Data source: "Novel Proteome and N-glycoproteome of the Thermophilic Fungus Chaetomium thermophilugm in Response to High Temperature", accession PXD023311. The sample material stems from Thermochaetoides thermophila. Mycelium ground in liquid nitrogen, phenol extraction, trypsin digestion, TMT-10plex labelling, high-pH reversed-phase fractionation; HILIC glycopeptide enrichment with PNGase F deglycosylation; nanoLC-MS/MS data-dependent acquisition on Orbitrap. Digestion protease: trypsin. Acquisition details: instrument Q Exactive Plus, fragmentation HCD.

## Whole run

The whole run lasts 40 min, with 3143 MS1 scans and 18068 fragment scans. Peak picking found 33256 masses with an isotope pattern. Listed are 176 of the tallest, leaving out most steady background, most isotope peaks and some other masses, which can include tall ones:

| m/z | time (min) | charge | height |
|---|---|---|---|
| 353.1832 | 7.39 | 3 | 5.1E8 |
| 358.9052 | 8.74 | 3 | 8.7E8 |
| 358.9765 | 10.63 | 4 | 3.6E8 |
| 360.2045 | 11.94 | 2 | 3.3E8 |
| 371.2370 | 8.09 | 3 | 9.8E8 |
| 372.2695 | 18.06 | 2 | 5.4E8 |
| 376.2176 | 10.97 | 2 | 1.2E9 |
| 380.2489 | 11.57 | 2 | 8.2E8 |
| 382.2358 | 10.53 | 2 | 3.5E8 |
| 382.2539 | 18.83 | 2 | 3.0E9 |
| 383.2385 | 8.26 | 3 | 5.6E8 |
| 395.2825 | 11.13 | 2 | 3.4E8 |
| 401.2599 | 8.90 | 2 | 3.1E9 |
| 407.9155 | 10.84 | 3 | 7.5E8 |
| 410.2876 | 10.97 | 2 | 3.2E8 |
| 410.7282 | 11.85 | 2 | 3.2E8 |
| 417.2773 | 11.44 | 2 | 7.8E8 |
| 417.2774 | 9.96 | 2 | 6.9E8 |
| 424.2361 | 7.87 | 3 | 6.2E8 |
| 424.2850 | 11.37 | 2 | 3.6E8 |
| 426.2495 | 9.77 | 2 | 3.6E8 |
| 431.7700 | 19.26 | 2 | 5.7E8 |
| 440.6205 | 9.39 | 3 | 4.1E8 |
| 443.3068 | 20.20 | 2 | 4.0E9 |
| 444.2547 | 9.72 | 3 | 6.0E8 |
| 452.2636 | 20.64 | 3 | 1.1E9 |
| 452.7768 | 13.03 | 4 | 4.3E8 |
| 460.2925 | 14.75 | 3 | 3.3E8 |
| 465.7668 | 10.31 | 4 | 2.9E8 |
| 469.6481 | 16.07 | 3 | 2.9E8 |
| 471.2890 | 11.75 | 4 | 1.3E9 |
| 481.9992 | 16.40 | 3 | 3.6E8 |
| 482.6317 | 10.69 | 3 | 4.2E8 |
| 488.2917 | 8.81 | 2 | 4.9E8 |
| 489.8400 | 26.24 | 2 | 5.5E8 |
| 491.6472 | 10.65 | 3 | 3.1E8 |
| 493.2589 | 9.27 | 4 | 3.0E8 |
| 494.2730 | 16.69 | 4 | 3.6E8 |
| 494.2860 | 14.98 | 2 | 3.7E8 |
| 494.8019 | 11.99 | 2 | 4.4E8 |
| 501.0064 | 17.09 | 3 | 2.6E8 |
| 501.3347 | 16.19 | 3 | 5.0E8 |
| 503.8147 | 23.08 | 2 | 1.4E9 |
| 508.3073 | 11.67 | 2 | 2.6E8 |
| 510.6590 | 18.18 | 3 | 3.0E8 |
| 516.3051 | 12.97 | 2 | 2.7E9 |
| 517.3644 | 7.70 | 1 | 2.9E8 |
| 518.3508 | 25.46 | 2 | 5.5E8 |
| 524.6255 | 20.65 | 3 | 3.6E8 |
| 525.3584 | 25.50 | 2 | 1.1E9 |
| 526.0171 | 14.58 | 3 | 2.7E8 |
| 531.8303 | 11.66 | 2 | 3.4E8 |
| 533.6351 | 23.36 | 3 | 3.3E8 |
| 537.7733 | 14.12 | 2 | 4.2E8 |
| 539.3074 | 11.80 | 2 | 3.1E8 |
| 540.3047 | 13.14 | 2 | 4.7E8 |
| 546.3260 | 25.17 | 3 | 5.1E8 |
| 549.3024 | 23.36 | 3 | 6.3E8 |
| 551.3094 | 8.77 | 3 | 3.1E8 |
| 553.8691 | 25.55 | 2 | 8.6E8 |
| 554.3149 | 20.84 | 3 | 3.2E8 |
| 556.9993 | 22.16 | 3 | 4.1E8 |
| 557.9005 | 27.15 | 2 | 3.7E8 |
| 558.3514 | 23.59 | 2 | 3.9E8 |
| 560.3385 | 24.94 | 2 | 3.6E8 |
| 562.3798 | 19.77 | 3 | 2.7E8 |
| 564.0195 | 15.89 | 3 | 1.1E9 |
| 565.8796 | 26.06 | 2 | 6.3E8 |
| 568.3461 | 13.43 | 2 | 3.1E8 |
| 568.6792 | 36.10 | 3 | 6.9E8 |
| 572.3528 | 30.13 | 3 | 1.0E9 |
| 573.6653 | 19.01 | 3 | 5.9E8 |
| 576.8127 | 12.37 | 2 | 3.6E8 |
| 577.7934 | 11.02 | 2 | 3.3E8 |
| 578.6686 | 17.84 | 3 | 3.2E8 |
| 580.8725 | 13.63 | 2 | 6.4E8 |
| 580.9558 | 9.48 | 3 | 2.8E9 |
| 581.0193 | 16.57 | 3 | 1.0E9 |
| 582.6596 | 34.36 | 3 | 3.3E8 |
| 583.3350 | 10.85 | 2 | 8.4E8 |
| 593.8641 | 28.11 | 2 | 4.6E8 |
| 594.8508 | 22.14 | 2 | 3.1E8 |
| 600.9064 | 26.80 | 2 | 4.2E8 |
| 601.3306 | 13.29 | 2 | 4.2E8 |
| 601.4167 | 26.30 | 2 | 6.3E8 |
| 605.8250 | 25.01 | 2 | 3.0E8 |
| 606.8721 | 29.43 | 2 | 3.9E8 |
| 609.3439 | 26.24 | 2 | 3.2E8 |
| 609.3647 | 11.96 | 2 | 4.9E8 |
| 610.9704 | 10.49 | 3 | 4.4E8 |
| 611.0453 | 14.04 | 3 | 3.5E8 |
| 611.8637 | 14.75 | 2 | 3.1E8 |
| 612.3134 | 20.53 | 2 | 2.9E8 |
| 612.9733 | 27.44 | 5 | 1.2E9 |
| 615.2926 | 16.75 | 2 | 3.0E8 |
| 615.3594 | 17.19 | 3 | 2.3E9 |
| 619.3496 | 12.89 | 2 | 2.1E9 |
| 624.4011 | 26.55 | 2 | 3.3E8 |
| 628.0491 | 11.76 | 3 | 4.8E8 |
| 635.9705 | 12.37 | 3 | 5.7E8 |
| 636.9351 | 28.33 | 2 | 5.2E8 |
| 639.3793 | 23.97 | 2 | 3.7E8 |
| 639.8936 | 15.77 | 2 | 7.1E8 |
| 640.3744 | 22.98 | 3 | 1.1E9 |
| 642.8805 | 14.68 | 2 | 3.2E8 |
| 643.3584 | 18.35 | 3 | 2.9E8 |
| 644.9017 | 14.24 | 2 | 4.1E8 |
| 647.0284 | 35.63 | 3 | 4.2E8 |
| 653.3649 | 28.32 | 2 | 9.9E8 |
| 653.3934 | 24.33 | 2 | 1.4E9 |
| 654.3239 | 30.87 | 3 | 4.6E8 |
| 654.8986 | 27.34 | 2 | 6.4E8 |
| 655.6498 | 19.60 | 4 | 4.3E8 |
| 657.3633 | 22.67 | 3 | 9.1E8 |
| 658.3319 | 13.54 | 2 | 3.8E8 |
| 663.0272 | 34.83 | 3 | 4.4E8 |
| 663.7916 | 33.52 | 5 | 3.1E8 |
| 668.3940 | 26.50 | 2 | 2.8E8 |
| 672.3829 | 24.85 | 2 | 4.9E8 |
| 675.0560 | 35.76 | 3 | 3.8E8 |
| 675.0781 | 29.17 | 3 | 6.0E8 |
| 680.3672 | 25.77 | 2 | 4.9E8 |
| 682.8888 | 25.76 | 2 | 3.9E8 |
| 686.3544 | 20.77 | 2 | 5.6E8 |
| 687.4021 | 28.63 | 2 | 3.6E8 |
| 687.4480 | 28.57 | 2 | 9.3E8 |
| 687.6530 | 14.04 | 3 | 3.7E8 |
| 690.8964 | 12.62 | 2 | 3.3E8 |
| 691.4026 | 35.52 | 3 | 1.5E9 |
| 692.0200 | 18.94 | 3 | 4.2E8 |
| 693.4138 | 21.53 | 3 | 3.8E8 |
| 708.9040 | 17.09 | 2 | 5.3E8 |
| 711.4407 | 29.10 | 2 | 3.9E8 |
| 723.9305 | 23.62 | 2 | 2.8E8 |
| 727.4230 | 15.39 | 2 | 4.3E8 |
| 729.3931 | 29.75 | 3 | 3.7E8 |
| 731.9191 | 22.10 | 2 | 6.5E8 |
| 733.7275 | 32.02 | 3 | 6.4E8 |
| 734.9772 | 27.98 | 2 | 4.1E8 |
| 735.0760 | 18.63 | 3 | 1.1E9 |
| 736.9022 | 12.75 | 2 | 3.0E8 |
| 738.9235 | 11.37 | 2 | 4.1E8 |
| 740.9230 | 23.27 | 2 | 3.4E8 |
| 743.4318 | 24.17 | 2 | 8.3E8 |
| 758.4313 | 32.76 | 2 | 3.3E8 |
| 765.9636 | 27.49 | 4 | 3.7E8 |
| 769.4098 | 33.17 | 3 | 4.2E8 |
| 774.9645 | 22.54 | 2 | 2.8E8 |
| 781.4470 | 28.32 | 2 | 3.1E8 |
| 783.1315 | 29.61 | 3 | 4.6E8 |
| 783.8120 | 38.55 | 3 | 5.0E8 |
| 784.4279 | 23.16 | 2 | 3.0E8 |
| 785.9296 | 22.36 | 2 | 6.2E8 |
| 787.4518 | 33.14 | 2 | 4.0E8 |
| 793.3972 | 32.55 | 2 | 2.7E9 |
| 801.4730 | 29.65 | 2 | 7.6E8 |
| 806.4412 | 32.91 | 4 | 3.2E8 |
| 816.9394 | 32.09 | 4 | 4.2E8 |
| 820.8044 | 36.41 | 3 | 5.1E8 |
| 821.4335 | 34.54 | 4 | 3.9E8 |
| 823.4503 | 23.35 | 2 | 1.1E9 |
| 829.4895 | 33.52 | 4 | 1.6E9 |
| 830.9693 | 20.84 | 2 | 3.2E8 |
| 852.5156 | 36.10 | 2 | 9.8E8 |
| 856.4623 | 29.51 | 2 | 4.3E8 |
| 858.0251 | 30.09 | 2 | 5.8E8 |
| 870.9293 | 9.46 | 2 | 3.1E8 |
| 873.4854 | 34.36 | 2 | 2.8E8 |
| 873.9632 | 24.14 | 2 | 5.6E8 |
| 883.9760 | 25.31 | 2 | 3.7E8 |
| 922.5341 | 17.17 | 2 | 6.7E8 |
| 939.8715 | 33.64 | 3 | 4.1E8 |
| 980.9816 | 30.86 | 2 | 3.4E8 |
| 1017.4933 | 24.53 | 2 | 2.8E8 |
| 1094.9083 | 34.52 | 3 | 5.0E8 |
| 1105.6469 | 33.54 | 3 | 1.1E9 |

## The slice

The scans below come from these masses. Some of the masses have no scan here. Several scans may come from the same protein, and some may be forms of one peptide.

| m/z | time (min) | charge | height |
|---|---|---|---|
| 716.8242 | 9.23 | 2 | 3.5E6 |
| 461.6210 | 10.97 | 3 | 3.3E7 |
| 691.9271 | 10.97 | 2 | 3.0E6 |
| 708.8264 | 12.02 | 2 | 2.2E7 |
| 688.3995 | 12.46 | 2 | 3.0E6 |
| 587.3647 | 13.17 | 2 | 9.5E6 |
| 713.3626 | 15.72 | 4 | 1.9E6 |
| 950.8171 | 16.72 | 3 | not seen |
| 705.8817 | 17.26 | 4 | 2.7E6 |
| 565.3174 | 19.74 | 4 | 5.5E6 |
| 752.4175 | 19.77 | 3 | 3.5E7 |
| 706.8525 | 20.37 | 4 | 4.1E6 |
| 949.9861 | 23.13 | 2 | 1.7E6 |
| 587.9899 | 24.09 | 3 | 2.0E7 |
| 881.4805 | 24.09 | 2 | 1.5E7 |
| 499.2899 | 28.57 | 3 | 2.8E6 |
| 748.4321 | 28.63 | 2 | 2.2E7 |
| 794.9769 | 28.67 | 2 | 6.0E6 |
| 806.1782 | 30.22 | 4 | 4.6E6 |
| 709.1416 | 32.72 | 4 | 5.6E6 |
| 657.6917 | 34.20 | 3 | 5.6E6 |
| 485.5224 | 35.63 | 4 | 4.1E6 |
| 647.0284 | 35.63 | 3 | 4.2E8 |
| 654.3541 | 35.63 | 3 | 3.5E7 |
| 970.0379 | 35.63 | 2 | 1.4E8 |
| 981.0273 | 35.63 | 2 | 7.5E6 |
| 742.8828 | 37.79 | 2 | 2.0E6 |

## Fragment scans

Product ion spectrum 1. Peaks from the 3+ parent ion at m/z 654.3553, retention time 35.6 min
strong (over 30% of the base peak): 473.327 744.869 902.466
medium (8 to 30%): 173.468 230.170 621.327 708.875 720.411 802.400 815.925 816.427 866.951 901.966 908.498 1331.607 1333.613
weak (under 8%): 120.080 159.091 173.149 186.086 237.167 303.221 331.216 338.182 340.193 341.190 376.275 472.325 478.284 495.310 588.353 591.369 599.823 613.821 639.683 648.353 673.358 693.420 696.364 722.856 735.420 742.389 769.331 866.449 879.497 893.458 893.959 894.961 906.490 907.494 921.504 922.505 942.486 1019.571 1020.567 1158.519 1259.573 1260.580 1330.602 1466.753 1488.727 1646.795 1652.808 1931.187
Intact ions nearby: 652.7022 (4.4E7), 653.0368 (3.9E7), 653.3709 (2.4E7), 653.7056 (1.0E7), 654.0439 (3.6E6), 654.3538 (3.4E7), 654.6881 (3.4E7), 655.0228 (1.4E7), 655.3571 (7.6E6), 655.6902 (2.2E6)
Leading candidate: no confident match

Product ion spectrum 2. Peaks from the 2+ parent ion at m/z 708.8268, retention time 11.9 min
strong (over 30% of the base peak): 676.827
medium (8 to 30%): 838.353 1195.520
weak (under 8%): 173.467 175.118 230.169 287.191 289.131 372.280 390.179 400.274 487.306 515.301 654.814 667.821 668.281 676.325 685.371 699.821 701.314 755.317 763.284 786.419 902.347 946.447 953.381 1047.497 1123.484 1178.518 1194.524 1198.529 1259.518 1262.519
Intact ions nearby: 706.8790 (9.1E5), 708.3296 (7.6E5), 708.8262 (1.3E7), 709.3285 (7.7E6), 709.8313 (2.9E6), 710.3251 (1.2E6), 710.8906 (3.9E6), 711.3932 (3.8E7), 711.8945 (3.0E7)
Leading candidate: [+229.1629]-GLDM[+15.9949]STC[+57.0215]TMR (90%)
Fragment annotation: 175.12 [y1] | 668.28 [y5] | 755.32 [y6] | 902.35 [y7] | 287.19 [b1] | 400.27 [b2] | 515.30 [b3] | 289.13 [y2-NH3] | 390.18 [y3-NH3] | 838.35 [y7-CH4SO] | 953.38 [y8-CH4SO] | 685.37 [b5-CH4SO] | 786.42 [b6-CH4SO] | 946.45 [b7-CH4SO] | 1047.50 [b8-CH4SO] | 372.28 [a2] | 487.31 [a3] | 676.83 [parent-CH4SO^2] | 699.82 [parent-H2O^2] | 230.17 [whole tag]

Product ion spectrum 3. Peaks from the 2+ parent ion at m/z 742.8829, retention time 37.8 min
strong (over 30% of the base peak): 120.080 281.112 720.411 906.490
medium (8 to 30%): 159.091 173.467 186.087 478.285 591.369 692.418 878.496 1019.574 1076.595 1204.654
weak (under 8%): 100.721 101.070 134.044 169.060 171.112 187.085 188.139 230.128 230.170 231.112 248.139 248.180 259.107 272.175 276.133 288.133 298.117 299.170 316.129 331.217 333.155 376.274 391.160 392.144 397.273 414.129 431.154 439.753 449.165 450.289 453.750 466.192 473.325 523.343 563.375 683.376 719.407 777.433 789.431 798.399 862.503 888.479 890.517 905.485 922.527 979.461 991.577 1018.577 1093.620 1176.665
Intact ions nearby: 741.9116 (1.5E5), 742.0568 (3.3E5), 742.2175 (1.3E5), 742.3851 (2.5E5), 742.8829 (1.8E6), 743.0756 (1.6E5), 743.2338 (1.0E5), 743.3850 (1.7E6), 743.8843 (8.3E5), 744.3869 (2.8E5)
Leading candidate: [+229.1629]-TFIEWIGQFD (99%)
Fragment annotation: 134.04 [y1] | 281.11 [y2] | 466.19 [y4] | 331.22 [b1] | 478.29 [b2] | 591.37 [b3] | 720.41 [b4] | 906.49 [b5] | 1019.57 [b6] | 1076.60 [b7] | 1204.65 [b8] | 391.16 [y3-H2O] | 392.14 [y3-NH3] | 449.17 [y4-NH3] | 888.48 [b5-H2O] | 450.29 [a2] | 563.38 [a3] | 692.42 [a4] | 878.50 [a5] | 991.58 [a6] | 1176.67 [a8] | 171.11 [internal-IG] | 186.09 [internal-GQ] | 248.14 [internal-QF-CO] | 276.13 [internal-QF] | 288.13 [internal-EW-CO] | 298.12 [internal-EW-H2O] | 299.17 [internal-IGQ] | 316.13 [internal-EW] | 333.16 [internal-GQF] | 101.07 [imm. Q] | 120.08 [imm. F] | 159.09 [imm. W] | 230.17 [whole tag]

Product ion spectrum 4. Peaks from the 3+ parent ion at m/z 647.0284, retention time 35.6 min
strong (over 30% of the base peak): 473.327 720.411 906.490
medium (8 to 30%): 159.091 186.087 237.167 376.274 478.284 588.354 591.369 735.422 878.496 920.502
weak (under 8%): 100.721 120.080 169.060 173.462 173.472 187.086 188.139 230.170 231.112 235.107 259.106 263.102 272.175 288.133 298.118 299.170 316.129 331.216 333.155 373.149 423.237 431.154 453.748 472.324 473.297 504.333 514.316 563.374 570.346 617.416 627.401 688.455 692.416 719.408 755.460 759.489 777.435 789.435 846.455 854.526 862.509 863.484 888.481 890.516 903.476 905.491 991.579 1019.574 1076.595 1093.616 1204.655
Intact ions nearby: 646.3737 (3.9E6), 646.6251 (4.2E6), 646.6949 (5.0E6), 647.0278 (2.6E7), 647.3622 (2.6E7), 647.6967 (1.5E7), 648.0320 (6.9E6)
Relative to scan 3, this peptide measures about 454.31 Da heavier. The peaks in common include scan 3's b1, b2, b3, b4, b5, b6, b7 and b8. Moved by the same mass: scan 3's y1 to 588.35 (y3 here), y2 to 735.42 (y4 here), y4 to 920.50 (y6 here).
Leading candidate: [+229.1629]-TFIEWIGQFDPK[+229.1629] (99%)
Fragment annotation: 376.27 [y1] | 473.33 [y2] | 237.17 [y2^2] | 588.35 [y3] | 735.42 [y4] | 863.48 [y5] | 920.50 [y6] | 331.22 [b1] | 478.28 [b2] | 591.37 [b3] | 720.41 [b4] | 906.49 [b5] | 1019.57 [b6] | 1076.60 [b7] | 1204.66 [b8] | 570.35 [y3-H2O] | 846.46 [y5-NH3] | 423.24 [y5-H2O^2] | 903.48 [y6-NH3] | 888.48 [b5-H2O] | 563.37 [a3] | 692.42 [a4] | 878.50 [a5] | 991.58 [a6] | 186.09 [internal-GQ] | 235.11 [internal-FD-CO] | 263.10 [internal-FD] | 288.13 [internal-EW-CO] | 298.12 [internal-EW-H2O] | 299.17 [internal-IGQ] | 316.13 [internal-EW] | 333.16 [internal-GQF] | 120.08 [imm. F] | 159.09 [imm. W] | 230.17 [whole tag]

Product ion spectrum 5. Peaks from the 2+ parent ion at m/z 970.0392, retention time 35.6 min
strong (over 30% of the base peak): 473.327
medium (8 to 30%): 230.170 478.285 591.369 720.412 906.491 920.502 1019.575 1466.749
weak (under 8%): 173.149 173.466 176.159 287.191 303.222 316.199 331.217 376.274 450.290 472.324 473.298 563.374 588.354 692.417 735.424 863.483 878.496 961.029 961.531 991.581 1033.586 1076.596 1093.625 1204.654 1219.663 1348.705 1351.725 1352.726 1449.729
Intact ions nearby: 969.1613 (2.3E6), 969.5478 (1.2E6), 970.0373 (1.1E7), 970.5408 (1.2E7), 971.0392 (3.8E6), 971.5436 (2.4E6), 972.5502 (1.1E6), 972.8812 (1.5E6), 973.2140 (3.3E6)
The same neutral mass as scan 4, in a different charge state and at about the same time. Shared peaks include scan 4's b7, b8, y1, y2, y3, y4, y5 and y6.
Leading candidate: [+229.1629]-TFIEWIGQFDPK[+229.1629] (99%)
Fragment annotation: 376.27 [y1] | 473.33 [y2] | 588.35 [y3] | 735.42 [y4] | 863.48 [y5] | 920.50 [y6] | 1033.59 [y7] | 1219.66 [y8] | 1348.71 [y9] | 331.22 [b1] | 478.29 [b2] | 591.37 [b3] | 720.41 [b4] | 906.49 [b5] | 1019.58 [b6] | 1076.60 [b7] | 1204.65 [b8] | 1351.73 [b9] | 1466.75 [b10] | 1449.73 [b10-NH3] | 303.22 [a1] | 450.29 [a2] | 563.37 [a3] | 692.42 [a4] | 878.50 [a5] | 991.58 [a6] | 961.03 [parent-H2O^2] | 961.53 [parent-NH3^2] | 230.17 [whole tag] | 1352.73 [b9 13C]

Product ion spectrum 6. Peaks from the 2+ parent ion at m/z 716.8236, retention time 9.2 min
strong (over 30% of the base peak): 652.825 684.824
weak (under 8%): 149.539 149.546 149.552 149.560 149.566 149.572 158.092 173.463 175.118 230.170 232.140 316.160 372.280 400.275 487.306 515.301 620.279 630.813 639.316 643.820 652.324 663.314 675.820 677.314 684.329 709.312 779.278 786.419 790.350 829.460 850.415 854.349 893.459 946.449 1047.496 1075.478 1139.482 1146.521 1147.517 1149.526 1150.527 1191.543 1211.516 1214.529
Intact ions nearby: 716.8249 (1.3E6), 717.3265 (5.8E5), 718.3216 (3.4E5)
Against scan 2, this peptide measures about 15.99 Da heavier. Recurring here: scan 2's b2, b3 and y1.
Leading candidate: [+229.1629]-GLDM[+15.9949]STC[+57.0215]TM[+15.9949]R (90%)
Fragment annotation: 175.12 [y1] | 400.28 [b2] | 515.30 [b3] | 850.42 [b6] | 158.09 [y1-NH3] | 620.28 [y5-CH4SO] | 854.35 [y7-CH4SO] | 786.42 [b6-CH4SO] | 946.45 [b7-CH4SO] | 1047.50 [b8-CH4SO] | 372.28 [a2] | 487.31 [a3] | 684.82 [parent-CH4SO^2] | 230.17 [whole tag]

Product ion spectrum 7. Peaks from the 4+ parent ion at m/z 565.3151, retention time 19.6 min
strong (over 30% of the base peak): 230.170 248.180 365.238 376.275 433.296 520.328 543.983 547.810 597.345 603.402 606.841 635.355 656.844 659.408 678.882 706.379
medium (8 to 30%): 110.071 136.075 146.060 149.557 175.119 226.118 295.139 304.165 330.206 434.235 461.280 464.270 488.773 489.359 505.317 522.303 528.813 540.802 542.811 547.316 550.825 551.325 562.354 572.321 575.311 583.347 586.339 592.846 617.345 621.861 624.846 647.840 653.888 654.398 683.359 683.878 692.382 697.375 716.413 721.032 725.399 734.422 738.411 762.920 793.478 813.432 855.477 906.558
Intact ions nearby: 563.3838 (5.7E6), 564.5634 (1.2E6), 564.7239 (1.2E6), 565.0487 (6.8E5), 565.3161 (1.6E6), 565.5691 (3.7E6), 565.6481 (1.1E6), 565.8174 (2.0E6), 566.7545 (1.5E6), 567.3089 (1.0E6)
Leading candidate: [+229.1629]-K[+229.1629]YGNYQPGTEPWK[+229.1629] selected as M+3 (99%)
Fragment annotation: 376.28 [y1] | 562.35 [y2] | 659.41 [y3] | 330.21 [y3^2] | 461.28 [b4^2] | 542.81 [b5^2] | 606.84 [b6^2] | 683.88 [b8^2] | 725.40 [b9-H2O^2] | 136.08 [imm. Y] | 230.17 [whole tag]

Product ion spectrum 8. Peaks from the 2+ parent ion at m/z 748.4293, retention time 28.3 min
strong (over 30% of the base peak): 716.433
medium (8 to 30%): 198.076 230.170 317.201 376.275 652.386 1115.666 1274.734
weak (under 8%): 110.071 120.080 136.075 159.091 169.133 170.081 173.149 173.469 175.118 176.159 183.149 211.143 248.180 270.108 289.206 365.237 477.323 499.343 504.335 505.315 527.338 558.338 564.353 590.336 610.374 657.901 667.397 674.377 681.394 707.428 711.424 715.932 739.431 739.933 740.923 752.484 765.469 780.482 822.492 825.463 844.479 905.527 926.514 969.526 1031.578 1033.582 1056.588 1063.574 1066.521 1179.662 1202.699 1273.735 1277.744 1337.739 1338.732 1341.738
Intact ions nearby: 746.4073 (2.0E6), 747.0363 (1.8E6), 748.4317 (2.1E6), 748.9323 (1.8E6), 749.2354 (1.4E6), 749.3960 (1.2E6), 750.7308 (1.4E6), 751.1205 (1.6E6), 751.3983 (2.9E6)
Leading candidate: [+229.1629]-SPLM[+15.9949]GIFEK[+229.1629] (99%)
Fragment annotation: 376.28 [y1] | 505.32 [y2] | 652.39 [y3] | 765.47 [y4] | 822.49 [y5] | 969.53 [y6] | 1179.66 [y8] | 590.34 [y8^2] | 317.20 [b1] | 527.34 [b3] | 674.38 [b4] | 844.48 [b6] | 905.53 [y6-CH4SO] | 1115.67 [y8-CH4SO] | 558.34 [y8-CH4SO^2] | 610.37 [b4-CH4SO] | 667.40 [b5-CH4SO] | 780.48 [b6-CH4SO] | 1056.59 [b8-CH4SO] | 289.21 [a1] | 499.34 [a3] | 716.43 [parent-CH4SO^2] | 739.43 [parent-H2O^2] | 120.08 [imm. F] | 230.17 [whole tag] | 739.93 [parent-H2O^2 13C]

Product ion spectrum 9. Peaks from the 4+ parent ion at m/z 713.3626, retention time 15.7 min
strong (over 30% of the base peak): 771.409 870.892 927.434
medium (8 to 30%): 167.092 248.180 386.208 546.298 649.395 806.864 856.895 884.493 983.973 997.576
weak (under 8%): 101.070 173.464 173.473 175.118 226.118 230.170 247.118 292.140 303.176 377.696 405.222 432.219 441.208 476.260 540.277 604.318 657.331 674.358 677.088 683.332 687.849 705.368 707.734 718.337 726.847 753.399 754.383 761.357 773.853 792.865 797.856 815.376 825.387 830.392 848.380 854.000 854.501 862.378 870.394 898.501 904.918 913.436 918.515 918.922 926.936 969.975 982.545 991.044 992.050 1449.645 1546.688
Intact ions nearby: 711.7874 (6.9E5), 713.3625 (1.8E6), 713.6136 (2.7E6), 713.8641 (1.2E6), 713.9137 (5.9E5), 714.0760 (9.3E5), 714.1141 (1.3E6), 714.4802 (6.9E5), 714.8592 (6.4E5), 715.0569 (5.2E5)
Leading candidate: [+229.1629]-H[+57.0215]PIAQTNDSDSC[+57.0215]QIIIPQSQVGR (25%) / [+229.1629]-HPIAQTND[+57.0215]SDSC[+57.0215]QIIIPQSQVGR (5%) / [+229.1629]-HPIAQTNDSD[+57.0215]SC[+57.0215]QIIIPQSQVGR (5%)
The fragments leave the site open.
Fragment annotation (best match): 175.12 [y1] | 546.30 [y5] | 674.36 [y6] | 771.41 [y7] | 386.21 [y7^2] | 884.49 [y8] | 997.58 [y9] | 683.33 [b10^2] | 726.85 [b11^2] | 806.86 [b12^2] | 870.89 [b13^2] | 927.43 [b14^2] | 983.97 [b15^2] | 657.33 [y6-NH3] | 753.40 [y7-H2O] | 754.38 [y7-NH3] | 377.70 [y7-NH3^2] | 718.34 [b11-NH3^2] | 797.86 [b12-H2O^2] | 862.38 [b13-NH3^2] | 918.92 [b14-NH3^2] | 226.12 [internal-PQ] | 441.21 [internal-PQSQ] | 540.28 [internal-PQSQV] | 101.07 [imm. Q] | 230.17 [whole tag]

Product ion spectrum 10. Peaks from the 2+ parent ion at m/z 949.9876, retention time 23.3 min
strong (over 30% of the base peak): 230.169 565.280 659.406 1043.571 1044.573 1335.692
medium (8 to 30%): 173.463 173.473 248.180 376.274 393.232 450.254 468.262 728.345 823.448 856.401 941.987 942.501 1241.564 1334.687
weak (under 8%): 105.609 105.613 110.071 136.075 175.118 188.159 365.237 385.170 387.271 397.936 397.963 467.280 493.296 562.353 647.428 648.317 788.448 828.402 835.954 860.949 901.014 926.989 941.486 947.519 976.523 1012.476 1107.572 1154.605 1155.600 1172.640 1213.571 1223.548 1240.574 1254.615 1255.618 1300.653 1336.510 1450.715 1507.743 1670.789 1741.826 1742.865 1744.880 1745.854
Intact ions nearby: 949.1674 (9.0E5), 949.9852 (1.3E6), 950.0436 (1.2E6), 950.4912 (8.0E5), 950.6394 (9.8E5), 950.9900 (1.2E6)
Leading candidate: [+229.1629]-YGN[+0.9840]YQPGTEPWK[+229.1629] (99%)
Fragment annotation: 376.27 [y1] | 562.35 [y2] | 659.41 [y3] | 788.45 [y4] | 1043.57 [y7] | 1334.69 [y9] | 393.23 [b1] | 450.25 [b2] | 565.28 [b3] | 728.35 [b4] | 856.40 [b5] | 1240.57 [b9] | 1154.61 [y8-NH3] | 1223.55 [b9-NH3] | 365.24 [a1] | 828.40 [a5] | 385.17 [internal-PGTE] | 136.08 [imm. Y] | 230.17 [whole tag] | 1155.60 [y8-NH3 13C]

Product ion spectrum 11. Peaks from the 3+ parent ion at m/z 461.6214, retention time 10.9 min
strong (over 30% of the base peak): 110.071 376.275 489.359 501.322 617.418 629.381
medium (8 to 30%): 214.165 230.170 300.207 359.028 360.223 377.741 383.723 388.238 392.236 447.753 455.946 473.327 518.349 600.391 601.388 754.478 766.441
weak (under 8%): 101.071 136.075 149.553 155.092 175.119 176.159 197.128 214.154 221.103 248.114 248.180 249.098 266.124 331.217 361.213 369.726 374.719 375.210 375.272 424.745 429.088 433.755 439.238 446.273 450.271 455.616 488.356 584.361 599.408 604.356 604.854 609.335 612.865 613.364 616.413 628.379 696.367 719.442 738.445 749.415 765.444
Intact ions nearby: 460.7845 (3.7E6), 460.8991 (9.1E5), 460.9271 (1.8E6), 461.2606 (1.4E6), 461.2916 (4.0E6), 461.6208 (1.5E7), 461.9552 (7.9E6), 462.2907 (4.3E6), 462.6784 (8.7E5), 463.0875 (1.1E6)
Leading candidate: [+229.1629]-TGLQHQIK[+229.1629] (99%)
Fragment annotation: 376.28 [y1] | 489.36 [y2] | 617.42 [y3] | 754.48 [y4] | 377.74 [y4^2] | 331.22 [b1] | 388.24 [b2] | 501.32 [b3] | 629.38 [b4] | 766.44 [b5] | 383.72 [b5^2] | 447.75 [b6^2] | 599.41 [y3-H2O] | 600.39 [y3-NH3] | 749.42 [b5-NH3] | 374.72 [b5-H2O^2] | 375.21 [b5-NH3^2] | 439.24 [b6-NH3^2] | 473.33 [a3] | 601.39 [a4] | 738.45 [a5] | 455.62 [parent-H2O^3] | 455.95 [parent-NH3^3] | 266.12 [internal-QH] | 101.07 [imm. Q] | 110.07 [imm. H] | 230.17 [whole tag]

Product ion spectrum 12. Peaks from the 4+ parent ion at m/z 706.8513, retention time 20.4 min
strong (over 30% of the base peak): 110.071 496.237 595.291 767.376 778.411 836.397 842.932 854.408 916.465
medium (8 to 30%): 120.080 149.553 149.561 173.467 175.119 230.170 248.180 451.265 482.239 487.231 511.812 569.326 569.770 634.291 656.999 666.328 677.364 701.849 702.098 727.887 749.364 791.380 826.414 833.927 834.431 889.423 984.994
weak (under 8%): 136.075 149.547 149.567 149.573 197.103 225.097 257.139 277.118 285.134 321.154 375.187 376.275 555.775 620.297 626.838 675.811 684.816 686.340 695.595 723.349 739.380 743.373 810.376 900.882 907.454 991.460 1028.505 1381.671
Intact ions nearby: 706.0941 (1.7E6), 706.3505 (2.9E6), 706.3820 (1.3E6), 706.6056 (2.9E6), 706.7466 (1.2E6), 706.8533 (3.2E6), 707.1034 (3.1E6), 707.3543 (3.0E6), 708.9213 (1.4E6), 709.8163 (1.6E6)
Leading candidate: [+229.1629]-SYDATSHFETTTDDVK[+229.1629]DIYR selected as M+2 (99%)
Fragment annotation: 175.12 [y1] | 451.27 [y3] | 511.81 [y6^2] | 569.33 [y7^2] | 626.84 [y8^2] | 677.36 [y9^2] | 727.89 [y10^2] | 778.41 [y11^2] | 842.93 [y12^2] | 916.47 [y13^2] | 984.99 [y14^2] | 657.00 [y14^3] | 1028.51 [y15^2] | 743.37 [y17^3] | 595.29 [b3] | 666.33 [b4] | 767.38 [b5] | 854.41 [b6] | 991.46 [b7] | 496.24 [b7^2] | 569.77 [b8^2] | 634.29 [b9^2] | 684.82 [b10^2] | 900.88 [b14^2] | 791.38 [b17^3] | 321.15 [y2-NH3] | 833.93 [y12-H2O^2] | 907.45 [y13-H2O^2] | 749.36 [b5-H2O] | 836.40 [b6-H2O] | 487.23 [b7-H2O^2] | 675.81 [b10-H2O^2] | 739.38 [a5] | 826.41 [a6] | 701.85 [parent-H2O^4] | 702.10 [parent-NH3^4] | 197.10 [internal-SH-CO] | 225.10 [internal-SH] | 257.14 [internal-HF-CO] | 277.12 [internal-FE] | 285.13 [internal-HF] | 110.07 [imm. H] | 120.08 [imm. F] | 136.08 [imm. Y] | 230.17 [whole tag] | 834.43 [y12-H2O^2 13C]

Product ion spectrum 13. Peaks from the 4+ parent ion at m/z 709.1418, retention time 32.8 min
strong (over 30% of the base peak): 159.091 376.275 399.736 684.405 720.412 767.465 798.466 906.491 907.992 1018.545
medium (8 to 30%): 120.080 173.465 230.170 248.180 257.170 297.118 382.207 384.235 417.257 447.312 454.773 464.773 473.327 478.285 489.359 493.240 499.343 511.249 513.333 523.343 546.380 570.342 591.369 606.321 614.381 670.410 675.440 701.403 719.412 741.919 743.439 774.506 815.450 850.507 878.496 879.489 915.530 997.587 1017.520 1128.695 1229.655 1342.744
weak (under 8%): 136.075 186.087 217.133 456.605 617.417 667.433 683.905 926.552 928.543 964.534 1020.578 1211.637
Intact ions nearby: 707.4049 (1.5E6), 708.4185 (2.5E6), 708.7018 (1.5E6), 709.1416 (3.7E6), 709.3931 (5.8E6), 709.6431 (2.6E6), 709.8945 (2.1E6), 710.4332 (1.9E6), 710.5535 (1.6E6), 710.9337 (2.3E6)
Compared with scan 5, this peptide measures about 894.47 Da heavier. Recurring here: that scan's b2, b3, b4, b5 and y1.
Leading candidate: [+229.1629]-TFIEWIGQFDPK[+229.1629]DPSTHK[+229.1629] (99%)
Fragment annotation: 376.28 [y1] | 513.33 [y2] | 257.17 [y2^2] | 614.38 [y3] | 798.47 [y5] | 399.74 [y5^2] | 684.41 [y8^2] | 456.61 [y8^3] | 741.92 [y9^2] | 815.45 [y10^2] | 879.49 [y11^2] | 907.99 [y12^2] | 964.53 [y13^2] | 478.29 [b2] | 591.37 [b3] | 720.41 [b4] | 906.49 [b5] | 1018.55 [b13^2] | 878.50 [a5] | 186.09 [internal-GQ] | 570.34 [internal-DPK[+229.1629]] | 120.08 [imm. F] | 159.09 [imm. W] | 230.17 [whole tag]

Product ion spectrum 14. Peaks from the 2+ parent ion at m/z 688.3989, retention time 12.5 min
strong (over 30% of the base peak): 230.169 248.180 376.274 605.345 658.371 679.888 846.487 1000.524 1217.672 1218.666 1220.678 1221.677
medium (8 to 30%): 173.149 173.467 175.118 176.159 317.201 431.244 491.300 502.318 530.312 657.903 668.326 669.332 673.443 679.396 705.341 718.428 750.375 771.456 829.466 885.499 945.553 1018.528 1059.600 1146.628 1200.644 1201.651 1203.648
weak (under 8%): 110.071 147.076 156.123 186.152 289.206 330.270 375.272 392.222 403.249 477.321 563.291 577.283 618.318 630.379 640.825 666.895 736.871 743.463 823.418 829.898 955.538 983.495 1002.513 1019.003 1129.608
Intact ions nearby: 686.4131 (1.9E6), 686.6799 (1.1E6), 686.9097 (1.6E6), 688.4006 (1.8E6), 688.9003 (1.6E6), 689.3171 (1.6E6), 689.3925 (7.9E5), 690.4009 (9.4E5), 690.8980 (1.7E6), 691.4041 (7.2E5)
Leading candidate: [+229.1629]-SNVQINDK[+229.1629] (99%)
Fragment annotation: 376.27 [y1] | 491.30 [y2] | 605.35 [y3] | 718.43 [y4] | 846.49 [y5] | 945.55 [y6] | 1059.60 [y7] | 317.20 [b1] | 431.24 [b2] | 530.31 [b3] | 658.37 [b4] | 771.46 [b5] | 885.50 [b6] | 1000.52 [b7] | 829.47 [y5-NH3] | 983.50 [b7-NH3] | 289.21 [a1] | 403.25 [a2] | 502.32 [a3] | 630.38 [a4] | 743.46 [a5] | 679.40 [parent-H2O^2] | 679.89 [parent-NH3^2] | 230.17 [whole tag]

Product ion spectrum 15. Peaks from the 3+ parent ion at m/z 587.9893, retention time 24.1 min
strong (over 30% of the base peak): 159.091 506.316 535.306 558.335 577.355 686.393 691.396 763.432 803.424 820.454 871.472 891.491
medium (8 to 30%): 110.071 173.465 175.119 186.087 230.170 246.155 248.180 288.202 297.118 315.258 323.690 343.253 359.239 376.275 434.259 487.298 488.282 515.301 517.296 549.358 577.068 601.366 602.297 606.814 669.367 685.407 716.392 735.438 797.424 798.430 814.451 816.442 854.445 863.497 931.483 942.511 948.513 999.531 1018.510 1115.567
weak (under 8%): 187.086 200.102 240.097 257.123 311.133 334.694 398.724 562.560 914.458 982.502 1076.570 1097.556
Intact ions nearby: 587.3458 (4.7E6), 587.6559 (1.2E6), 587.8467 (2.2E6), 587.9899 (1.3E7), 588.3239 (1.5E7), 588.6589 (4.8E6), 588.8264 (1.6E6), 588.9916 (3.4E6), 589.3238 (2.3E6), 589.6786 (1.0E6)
Leading candidate: [+229.1629]-IYAWGAGQQAQLAR (99%)
Fragment annotation: 175.12 [y1] | 246.16 [y2] | 359.24 [y3] | 487.30 [y4] | 558.34 [y5] | 686.39 [y6] | 814.45 [y7] | 871.47 [y8] | 942.51 [y9] | 999.53 [y10] | 343.25 [b1] | 506.32 [b2] | 577.36 [b3] | 763.43 [b4] | 820.45 [b5] | 891.49 [b6] | 948.51 [b7] | 1076.57 [b8] | 669.37 [y6-NH3] | 797.42 [y7-NH3] | 854.45 [y8-NH3] | 982.50 [y10-NH3] | 315.26 [a1] | 549.36 [a3] | 735.44 [a4] | 863.50 [a6] | 186.09 [internal-GQ] | 200.10 [internal-QA] | 257.12 [internal-QQ] | 159.09 [imm. W] | 230.17 [whole tag]

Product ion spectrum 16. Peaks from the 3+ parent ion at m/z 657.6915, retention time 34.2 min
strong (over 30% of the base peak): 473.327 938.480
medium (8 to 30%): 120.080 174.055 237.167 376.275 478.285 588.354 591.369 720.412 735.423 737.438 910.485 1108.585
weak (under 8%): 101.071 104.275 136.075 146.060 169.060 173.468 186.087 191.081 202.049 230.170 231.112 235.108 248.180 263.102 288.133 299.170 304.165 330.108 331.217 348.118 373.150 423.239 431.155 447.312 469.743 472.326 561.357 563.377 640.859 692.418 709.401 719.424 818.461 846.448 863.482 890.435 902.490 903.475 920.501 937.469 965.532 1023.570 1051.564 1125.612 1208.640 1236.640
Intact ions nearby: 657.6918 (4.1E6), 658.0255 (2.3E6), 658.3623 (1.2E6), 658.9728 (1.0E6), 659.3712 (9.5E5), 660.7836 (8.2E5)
Relative to scan 5, the neutral mass is about 31.99 Da heavier. The peaks in common include that scan's b3, b4, y1, y2, y3, y4, y5 and y6. Moved by the same mass: that scan's b5 to 938.48, b6 to 1051.56, b7 to 1108.59, b8 to 1236.64.
Leading candidate: [+229.1629]-TFIEW[+31.9898]IGQFDPK[+229.1629] (90%)
Fragment annotation: 376.28 [y1] | 473.33 [y2] | 237.17 [y2^2] | 588.35 [y3] | 735.42 [y4] | 863.48 [y5] | 920.50 [y6] | 331.22 [b1] | 478.29 [b2] | 591.37 [b3] | 720.41 [b4] | 938.48 [b5] | 1051.56 [b6] | 1108.59 [b7] | 1236.64 [b8] | 846.45 [y5-NH3] | 423.24 [y5-H2O^2] | 902.49 [y6-H2O] | 903.48 [y6-NH3] | 563.38 [a3] | 692.42 [a4] | 910.49 [a5] | 1023.57 [a6] | 1208.64 [a8] | 186.09 [internal-GQ] | 235.11 [internal-FD-CO] | 263.10 [internal-FD] | 299.17 [internal-IGQ] | 330.11 [internal-EW[+31.9898]-H2O] | 348.12 [internal-EW[+31.9898]] | 101.07 [imm. Q] | 120.08 [imm. F] | 230.17 [whole tag]

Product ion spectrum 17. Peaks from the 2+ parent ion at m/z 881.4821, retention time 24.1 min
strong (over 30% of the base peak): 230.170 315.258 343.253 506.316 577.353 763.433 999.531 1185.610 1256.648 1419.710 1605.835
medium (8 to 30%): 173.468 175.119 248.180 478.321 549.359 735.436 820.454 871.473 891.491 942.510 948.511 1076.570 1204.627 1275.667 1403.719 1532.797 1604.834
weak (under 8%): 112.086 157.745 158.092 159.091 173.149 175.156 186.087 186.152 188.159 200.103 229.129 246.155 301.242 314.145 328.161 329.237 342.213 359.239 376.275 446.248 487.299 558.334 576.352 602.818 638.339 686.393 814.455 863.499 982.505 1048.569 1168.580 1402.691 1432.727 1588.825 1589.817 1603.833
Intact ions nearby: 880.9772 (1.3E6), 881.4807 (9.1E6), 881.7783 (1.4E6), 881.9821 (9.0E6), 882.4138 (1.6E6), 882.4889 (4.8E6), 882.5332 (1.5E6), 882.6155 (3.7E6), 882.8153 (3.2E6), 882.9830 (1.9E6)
The same neutral mass as scan 15, in a different charge state and at about the same time. The peaks in common include that scan's y3, y4, y5, y6, y7, y8, y9 and y10.
Leading candidate: [+229.1629]-IYAWGAGQQAQLAR (99%)
Fragment annotation: 175.12 [y1] | 246.16 [y2] | 359.24 [y3] | 487.30 [y4] | 558.33 [y5] | 686.39 [y6] | 814.46 [y7] | 871.47 [y8] | 942.51 [y9] | 999.53 [y10] | 1185.61 [y11] | 1256.65 [y12] | 1419.71 [y13] | 343.25 [b1] | 506.32 [b2] | 577.35 [b3] | 763.43 [b4] | 820.45 [b5] | 891.49 [b6] | 948.51 [b7] | 1076.57 [b8] | 1204.63 [b9] | 1275.67 [b10] | 1403.72 [b11] | 158.09 [y1-NH3] | 229.13 [y2-NH3] | 342.21 [y3-NH3] | 982.51 [y10-NH3] | 1168.58 [y11-NH3] | 1402.69 [y13-NH3] | 315.26 [a1] | 478.32 [a2] | 549.36 [a3] | 735.44 [a4] | 863.50 [a6] | 1048.57 [a8] | 186.09 [internal-GQ] | 200.10 [internal-QA] | 314.15 [internal-GQQ] | 328.16 [internal-QQA] | 112.09 [imm. R-NH3] | 159.09 [imm. W] | 230.17 [whole tag]

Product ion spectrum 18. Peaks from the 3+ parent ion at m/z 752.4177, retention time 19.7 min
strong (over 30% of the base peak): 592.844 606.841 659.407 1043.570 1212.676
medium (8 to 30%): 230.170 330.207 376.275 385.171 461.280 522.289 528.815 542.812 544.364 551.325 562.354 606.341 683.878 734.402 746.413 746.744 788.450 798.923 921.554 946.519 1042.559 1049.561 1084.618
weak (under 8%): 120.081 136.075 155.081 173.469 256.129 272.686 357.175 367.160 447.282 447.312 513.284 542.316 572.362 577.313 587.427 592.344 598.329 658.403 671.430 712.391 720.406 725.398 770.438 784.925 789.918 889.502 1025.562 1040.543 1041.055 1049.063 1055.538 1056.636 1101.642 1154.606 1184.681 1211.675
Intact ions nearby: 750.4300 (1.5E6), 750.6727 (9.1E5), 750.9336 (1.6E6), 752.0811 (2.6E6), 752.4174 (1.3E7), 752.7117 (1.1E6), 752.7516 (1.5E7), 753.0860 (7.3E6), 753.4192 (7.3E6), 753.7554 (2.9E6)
Compared with scan 10, this peptide measures about 356.27 Da heavier. Shared peaks include scan 10's y1, y2, y3, y4 and y7. Moved by the same mass: scan 10's b3 to 921.55 (b4 here), b4 to 1084.62 (b5 here), b5 to 1212.68 (b6 here).
Leading candidate: [+229.1629]-K[+229.1629]YGNYQPGTEPWK[+229.1629] (99%)
Fragment annotation: 376.28 [y1] | 562.35 [y2] | 659.41 [y3] | 330.21 [y3^2] | 788.45 [y4] | 889.50 [y5] | 946.52 [y6] | 1043.57 [y7] | 522.29 [y7^2] | 587.43 [b1] | 921.55 [b4] | 461.28 [b4^2] | 1084.62 [b5] | 542.81 [b5^2] | 1212.68 [b6] | 606.84 [b6^2] | 683.88 [b8^2] | 734.40 [b9^2] | 798.92 [b10^2] | 770.44 [y4-H2O] | 1025.56 [y7-H2O] | 513.28 [y7-H2O^2] | 1154.61 [y8-NH3] | 577.31 [y8-H2O^2] | 598.33 [b6-NH3^2] | 725.40 [b9-H2O^2] | 789.92 [b10-H2O^2] | 1184.68 [a6] | 746.41 [parent-H2O^3] | 746.74 [parent-NH3^3] | 155.08 [internal-PG] | 256.13 [internal-PGT] | 385.17 [internal-PGTE] | 136.08 [imm. Y] | 230.17 [whole tag]

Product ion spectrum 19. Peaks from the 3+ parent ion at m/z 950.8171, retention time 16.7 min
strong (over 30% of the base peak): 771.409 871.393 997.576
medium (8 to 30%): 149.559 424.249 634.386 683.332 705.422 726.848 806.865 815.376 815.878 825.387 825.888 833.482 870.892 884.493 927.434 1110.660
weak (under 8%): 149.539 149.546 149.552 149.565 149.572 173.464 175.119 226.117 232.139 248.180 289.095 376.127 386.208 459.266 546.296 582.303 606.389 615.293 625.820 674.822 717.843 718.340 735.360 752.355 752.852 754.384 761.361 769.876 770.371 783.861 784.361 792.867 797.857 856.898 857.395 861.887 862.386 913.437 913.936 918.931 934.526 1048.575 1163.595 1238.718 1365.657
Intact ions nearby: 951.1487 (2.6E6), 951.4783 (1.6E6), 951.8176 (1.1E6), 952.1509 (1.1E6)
Leading candidate: [+229.1629]-H[+57.0215]PIAQTNDSDSC[+57.0215]QIIIPQSQVGR (90%)
Fragment annotation: 175.12 [y1] | 232.14 [y2] | 459.27 [y4] | 546.30 [y5] | 771.41 [y7] | 386.21 [y7^2] | 884.49 [y8] | 997.58 [y9] | 1110.66 [y10] | 1238.72 [y11] | 424.25 [b1] | 634.39 [b3] | 705.42 [b4] | 833.48 [b5] | 934.53 [b6] | 1048.58 [b7] | 1163.60 [b8] | 582.30 [b8^2] | 625.82 [b9^2] | 1365.66 [b10] | 683.33 [b10^2] | 726.85 [b11^2] | 806.87 [b12^2] | 870.89 [b13^2] | 927.43 [b14^2] | 754.38 [y7-NH3] | 674.82 [b10-NH3^2] | 717.84 [b11-H2O^2] | 718.34 [b11-NH3^2] | 797.86 [b12-H2O^2] | 861.89 [b13-H2O^2] | 862.39 [b13-NH3^2] | 606.39 [a3] | 226.12 [internal-PQ] | 289.10 [internal-C[+57.0215]Q] | 376.13 [internal-SC[+57.0215]Q] | 871.39 [b13^2 13C]

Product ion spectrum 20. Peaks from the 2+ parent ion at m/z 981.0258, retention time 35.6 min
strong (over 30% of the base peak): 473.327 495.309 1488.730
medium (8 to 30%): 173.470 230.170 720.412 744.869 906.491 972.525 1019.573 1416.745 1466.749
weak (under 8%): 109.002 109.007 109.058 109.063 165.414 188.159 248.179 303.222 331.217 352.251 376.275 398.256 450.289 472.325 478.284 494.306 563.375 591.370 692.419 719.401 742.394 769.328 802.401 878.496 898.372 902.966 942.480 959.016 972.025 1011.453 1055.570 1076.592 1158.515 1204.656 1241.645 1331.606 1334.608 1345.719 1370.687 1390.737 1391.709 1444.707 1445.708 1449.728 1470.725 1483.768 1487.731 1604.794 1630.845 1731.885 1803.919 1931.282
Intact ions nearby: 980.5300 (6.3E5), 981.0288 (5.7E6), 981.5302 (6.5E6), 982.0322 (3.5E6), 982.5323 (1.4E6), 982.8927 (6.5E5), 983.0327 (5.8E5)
Compared with scan 5, the neutral mass is about 21.97 Da heavier. Recurring here: that scan's b3, b4, b5, b6, b7, b8, y1 and y2. Shifted by that mass: that scan's b10 to 1488.73, y6 to 942.48, y7 to 1055.57, y8 to 1241.65, y9 to 1370.69.
Leading candidate: [+229.1629]-TFIEWIGQFDPK[+229.1629] + a sodium ion in place of a proton (+21.982 Da) (site open) (90%)
Fragment annotation: 376.28 [y1] | 473.33 [y2] | 942.48 [y6] | 1055.57 [y7] | 1241.65 [y8] | 1370.69 [y9] | 1483.77 [y10] | 742.39 [y10^2] | 1630.85 [y11] | 331.22 [b1] | 478.28 [b2] | 591.37 [b3] | 720.41 [b4] | 906.49 [b5] | 1019.57 [b6] | 1076.59 [b7] | 1204.66 [b8] | 1488.73 [b10] | 1466.75 [y10-NH3] | 1470.73 [b10-H2O] | 303.22 [a1] | 450.29 [a2] | 563.38 [a3] | 692.42 [a4] | 878.50 [a5] | 972.03 [parent-H2O^2] | 972.53 [parent-NH3^2] | 230.17 [whole tag]

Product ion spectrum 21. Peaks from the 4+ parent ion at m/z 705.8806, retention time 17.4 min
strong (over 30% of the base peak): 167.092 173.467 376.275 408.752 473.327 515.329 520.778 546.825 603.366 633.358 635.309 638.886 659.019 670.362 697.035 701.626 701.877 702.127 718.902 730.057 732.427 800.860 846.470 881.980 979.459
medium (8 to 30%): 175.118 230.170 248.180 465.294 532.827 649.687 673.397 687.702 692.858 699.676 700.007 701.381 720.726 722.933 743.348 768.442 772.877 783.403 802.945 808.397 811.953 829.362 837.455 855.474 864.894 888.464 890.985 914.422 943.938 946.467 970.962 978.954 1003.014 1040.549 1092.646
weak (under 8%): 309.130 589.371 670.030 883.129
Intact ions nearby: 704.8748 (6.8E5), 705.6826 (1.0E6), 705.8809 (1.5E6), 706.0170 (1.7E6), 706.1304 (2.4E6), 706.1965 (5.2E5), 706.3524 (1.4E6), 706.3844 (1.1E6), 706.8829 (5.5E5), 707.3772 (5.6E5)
Leading candidate: [+229.1629]-K[+229.1629]NDIYIAC[+57.0215]VSSAH[+57.0215]NVC[+57.0215]PK[+229.1629] (90%)
Fragment annotation: 376.28 [y1] | 473.33 [y2] | 633.36 [y3] | 732.43 [y4] | 846.47 [y5] | 1040.55 [y6] | 520.78 [y6^2] | 692.86 [y10^2] | 772.88 [y11^2] | 808.40 [y12^2] | 946.47 [y14^2] | 1003.01 [y15^2] | 408.75 [b3^2] | 465.29 [b4^2] | 1092.65 [b5] | 546.83 [b5^2] | 603.37 [b6^2] | 638.89 [b7^2] | 718.90 [b8^2] | 768.44 [b9^2] | 811.95 [b10^2] | 855.47 [b11^2] | 890.99 [b12^2] | 659.02 [b13^3] | 697.04 [b14^3] | 730.06 [b15^3] | 783.40 [b16^3] | 802.95 [b10-H2O^2] | 881.98 [b12-H2O^2] | 701.38 [parent-H2O^4] | 701.63 [parent-NH3^4] | 309.13 [internal-H[+57.0215]N] | 230.17 [whole tag] | 701.88 [parent-NH3^4 13C] | 702.13 [parent-NH3^4 13C2]

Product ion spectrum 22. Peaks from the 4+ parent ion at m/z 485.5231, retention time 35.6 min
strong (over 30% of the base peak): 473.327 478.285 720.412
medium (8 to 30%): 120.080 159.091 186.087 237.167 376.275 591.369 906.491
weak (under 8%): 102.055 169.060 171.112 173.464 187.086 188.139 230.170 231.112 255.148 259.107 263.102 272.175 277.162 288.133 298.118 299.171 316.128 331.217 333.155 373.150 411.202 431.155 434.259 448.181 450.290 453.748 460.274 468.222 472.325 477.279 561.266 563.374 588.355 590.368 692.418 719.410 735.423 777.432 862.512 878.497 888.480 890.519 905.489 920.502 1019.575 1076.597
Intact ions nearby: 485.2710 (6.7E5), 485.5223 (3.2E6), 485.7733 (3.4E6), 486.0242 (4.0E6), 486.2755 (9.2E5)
Same neutral mass as scan 4, at another charge and at about the same time. The peaks in common include scan 4's b6, b7, y1, y2, y2^2, y3, y4 and y6.
Leading candidate: [+229.1629]-TFIEWIGQFDPK[+229.1629] (99%)
Fragment annotation: 376.28 [y1] | 473.33 [y2] | 237.17 [y2^2] | 588.36 [y3] | 735.42 [y4] | 920.50 [y6] | 331.22 [b1] | 478.29 [b2] | 591.37 [b3] | 720.41 [b4] | 906.49 [b5] | 1019.58 [b6] | 1076.60 [b7] | 460.27 [b2-H2O] | 888.48 [b5-H2O] | 450.29 [a2] | 563.37 [a3] | 692.42 [a4] | 878.50 [a5] | 171.11 [internal-IG] | 186.09 [internal-GQ] | 263.10 [internal-FD] | 288.13 [internal-EW-CO] | 298.12 [internal-EW-H2O] | 299.17 [internal-IGQ] | 316.13 [internal-EW] | 333.16 [internal-GQF] | 448.18 [internal-GQFD] | 102.06 [imm. E] | 120.08 [imm. F] | 159.09 [imm. W] | 230.17 [whole tag]

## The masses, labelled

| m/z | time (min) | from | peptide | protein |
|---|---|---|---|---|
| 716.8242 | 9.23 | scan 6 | [+229.1629]-GLDM[+15.9949]STC[+57.0215]TM[+15.9949]R | Rab GDP dissociation inhibitor (G0S8F2) |
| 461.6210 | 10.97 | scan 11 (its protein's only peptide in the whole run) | [+229.1629]-TGLQHQIK[+229.1629] | Reductase-like protein (G0SAD6) (rests on one peptide) |
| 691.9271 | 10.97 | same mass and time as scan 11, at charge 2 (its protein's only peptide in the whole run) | [+229.1629]-TGLQHQIK[+229.1629] | Reductase-like protein (G0SAD6) (rests on one peptide) |
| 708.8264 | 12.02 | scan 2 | [+229.1629]-GLDM[+15.9949]STC[+57.0215]TMR | Rab GDP dissociation inhibitor (G0S8F2) |
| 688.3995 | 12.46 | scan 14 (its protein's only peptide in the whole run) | [+229.1629]-SNVQINDK[+229.1629] | GPI transamidase-like protein (G0SB33) (rests on one peptide) |
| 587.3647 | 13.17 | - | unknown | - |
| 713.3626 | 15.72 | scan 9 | [+229.1629]-H[+57.0215]PIAQTNDSDSC[+57.0215]QIIIPQSQVGR (only a guess) | Rab GDP dissociation inhibitor (G0S8F2), if the peptide is right |
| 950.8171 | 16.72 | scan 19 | [+229.1629]-H[+57.0215]PIAQTNDSDSC[+57.0215]QIIIPQSQVGR | Rab GDP dissociation inhibitor (G0S8F2) |
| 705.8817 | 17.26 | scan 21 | [+229.1629]-K[+229.1629]NDIYIAC[+57.0215]VSSAH[+57.0215]NVC[+57.0215]PK[+229.1629] | Rab GDP dissociation inhibitor (G0S8F2) |
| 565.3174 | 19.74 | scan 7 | [+229.1629]-K[+229.1629]YGNYQPGTEPWK[+229.1629] selected as M+3 | Rab GDP dissociation inhibitor (G0S8F2) |
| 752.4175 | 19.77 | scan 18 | [+229.1629]-K[+229.1629]YGNYQPGTEPWK[+229.1629] | Rab GDP dissociation inhibitor (G0S8F2) |
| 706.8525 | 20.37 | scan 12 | [+229.1629]-SYDATSHFETTTDDVK[+229.1629]DIYR selected as M+2 | Rab GDP dissociation inhibitor (G0S8F2) |
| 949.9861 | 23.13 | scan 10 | [+229.1629]-YGN[+0.9840]YQPGTEPWK[+229.1629] | Rab GDP dissociation inhibitor (G0S8F2) |
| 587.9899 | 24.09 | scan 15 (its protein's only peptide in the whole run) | [+229.1629]-IYAWGAGQQAQLAR | Putative regulator of chromosome condensation protein (G0S954) (rests on one peptide) |
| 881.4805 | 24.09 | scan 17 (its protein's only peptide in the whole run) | [+229.1629]-IYAWGAGQQAQLAR | Putative regulator of chromosome condensation protein (G0S954) (rests on one peptide) |
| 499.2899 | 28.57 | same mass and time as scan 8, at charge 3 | [+229.1629]-SPLM[+15.9949]GIFEK[+229.1629] | Rab GDP dissociation inhibitor (G0S8F2) |
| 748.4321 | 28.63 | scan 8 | [+229.1629]-SPLM[+15.9949]GIFEK[+229.1629] | Rab GDP dissociation inhibitor (G0S8F2) |
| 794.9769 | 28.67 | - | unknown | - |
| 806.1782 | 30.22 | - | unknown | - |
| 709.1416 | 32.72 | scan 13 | [+229.1629]-TFIEWIGQFDPK[+229.1629]DPSTHK[+229.1629] | Rab GDP dissociation inhibitor (G0S8F2) |
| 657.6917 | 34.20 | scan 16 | [+229.1629]-TFIEW[+31.9898]IGQFDPK[+229.1629] | Rab GDP dissociation inhibitor (G0S8F2) |
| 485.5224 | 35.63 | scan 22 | [+229.1629]-TFIEWIGQFDPK[+229.1629] | Rab GDP dissociation inhibitor (G0S8F2) |
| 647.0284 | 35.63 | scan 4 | [+229.1629]-TFIEWIGQFDPK[+229.1629] | Rab GDP dissociation inhibitor (G0S8F2) |
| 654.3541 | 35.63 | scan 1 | unknown | - |
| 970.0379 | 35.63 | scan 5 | [+229.1629]-TFIEWIGQFDPK[+229.1629] | Rab GDP dissociation inhibitor (G0S8F2) |
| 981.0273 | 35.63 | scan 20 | [+229.1629]-TFIEWIGQFDPK[+229.1629] plus a sodium ion in place of a proton (+21.982 Da), site not determined | Rab GDP dissociation inhibitor (G0S8F2) |
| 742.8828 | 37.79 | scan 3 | [+229.1629]-TFIEWIGQFD | Rab GDP dissociation inhibitor (G0S8F2) |

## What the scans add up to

- Scans 2, 3, 4, 5, 6, 7, 8, 10, 12, 13, 16, 18, 19, 20, 21 and 22: 10 peptides of Rab GDP dissociation inhibitor (CTHT_0029670, G0S8F2, Chaetomium thermophilum). These scans cover residues 58-70, 139-147, 152-179, 326-366 and 425-444 of its 465 residues. Scan 9 may belong here too.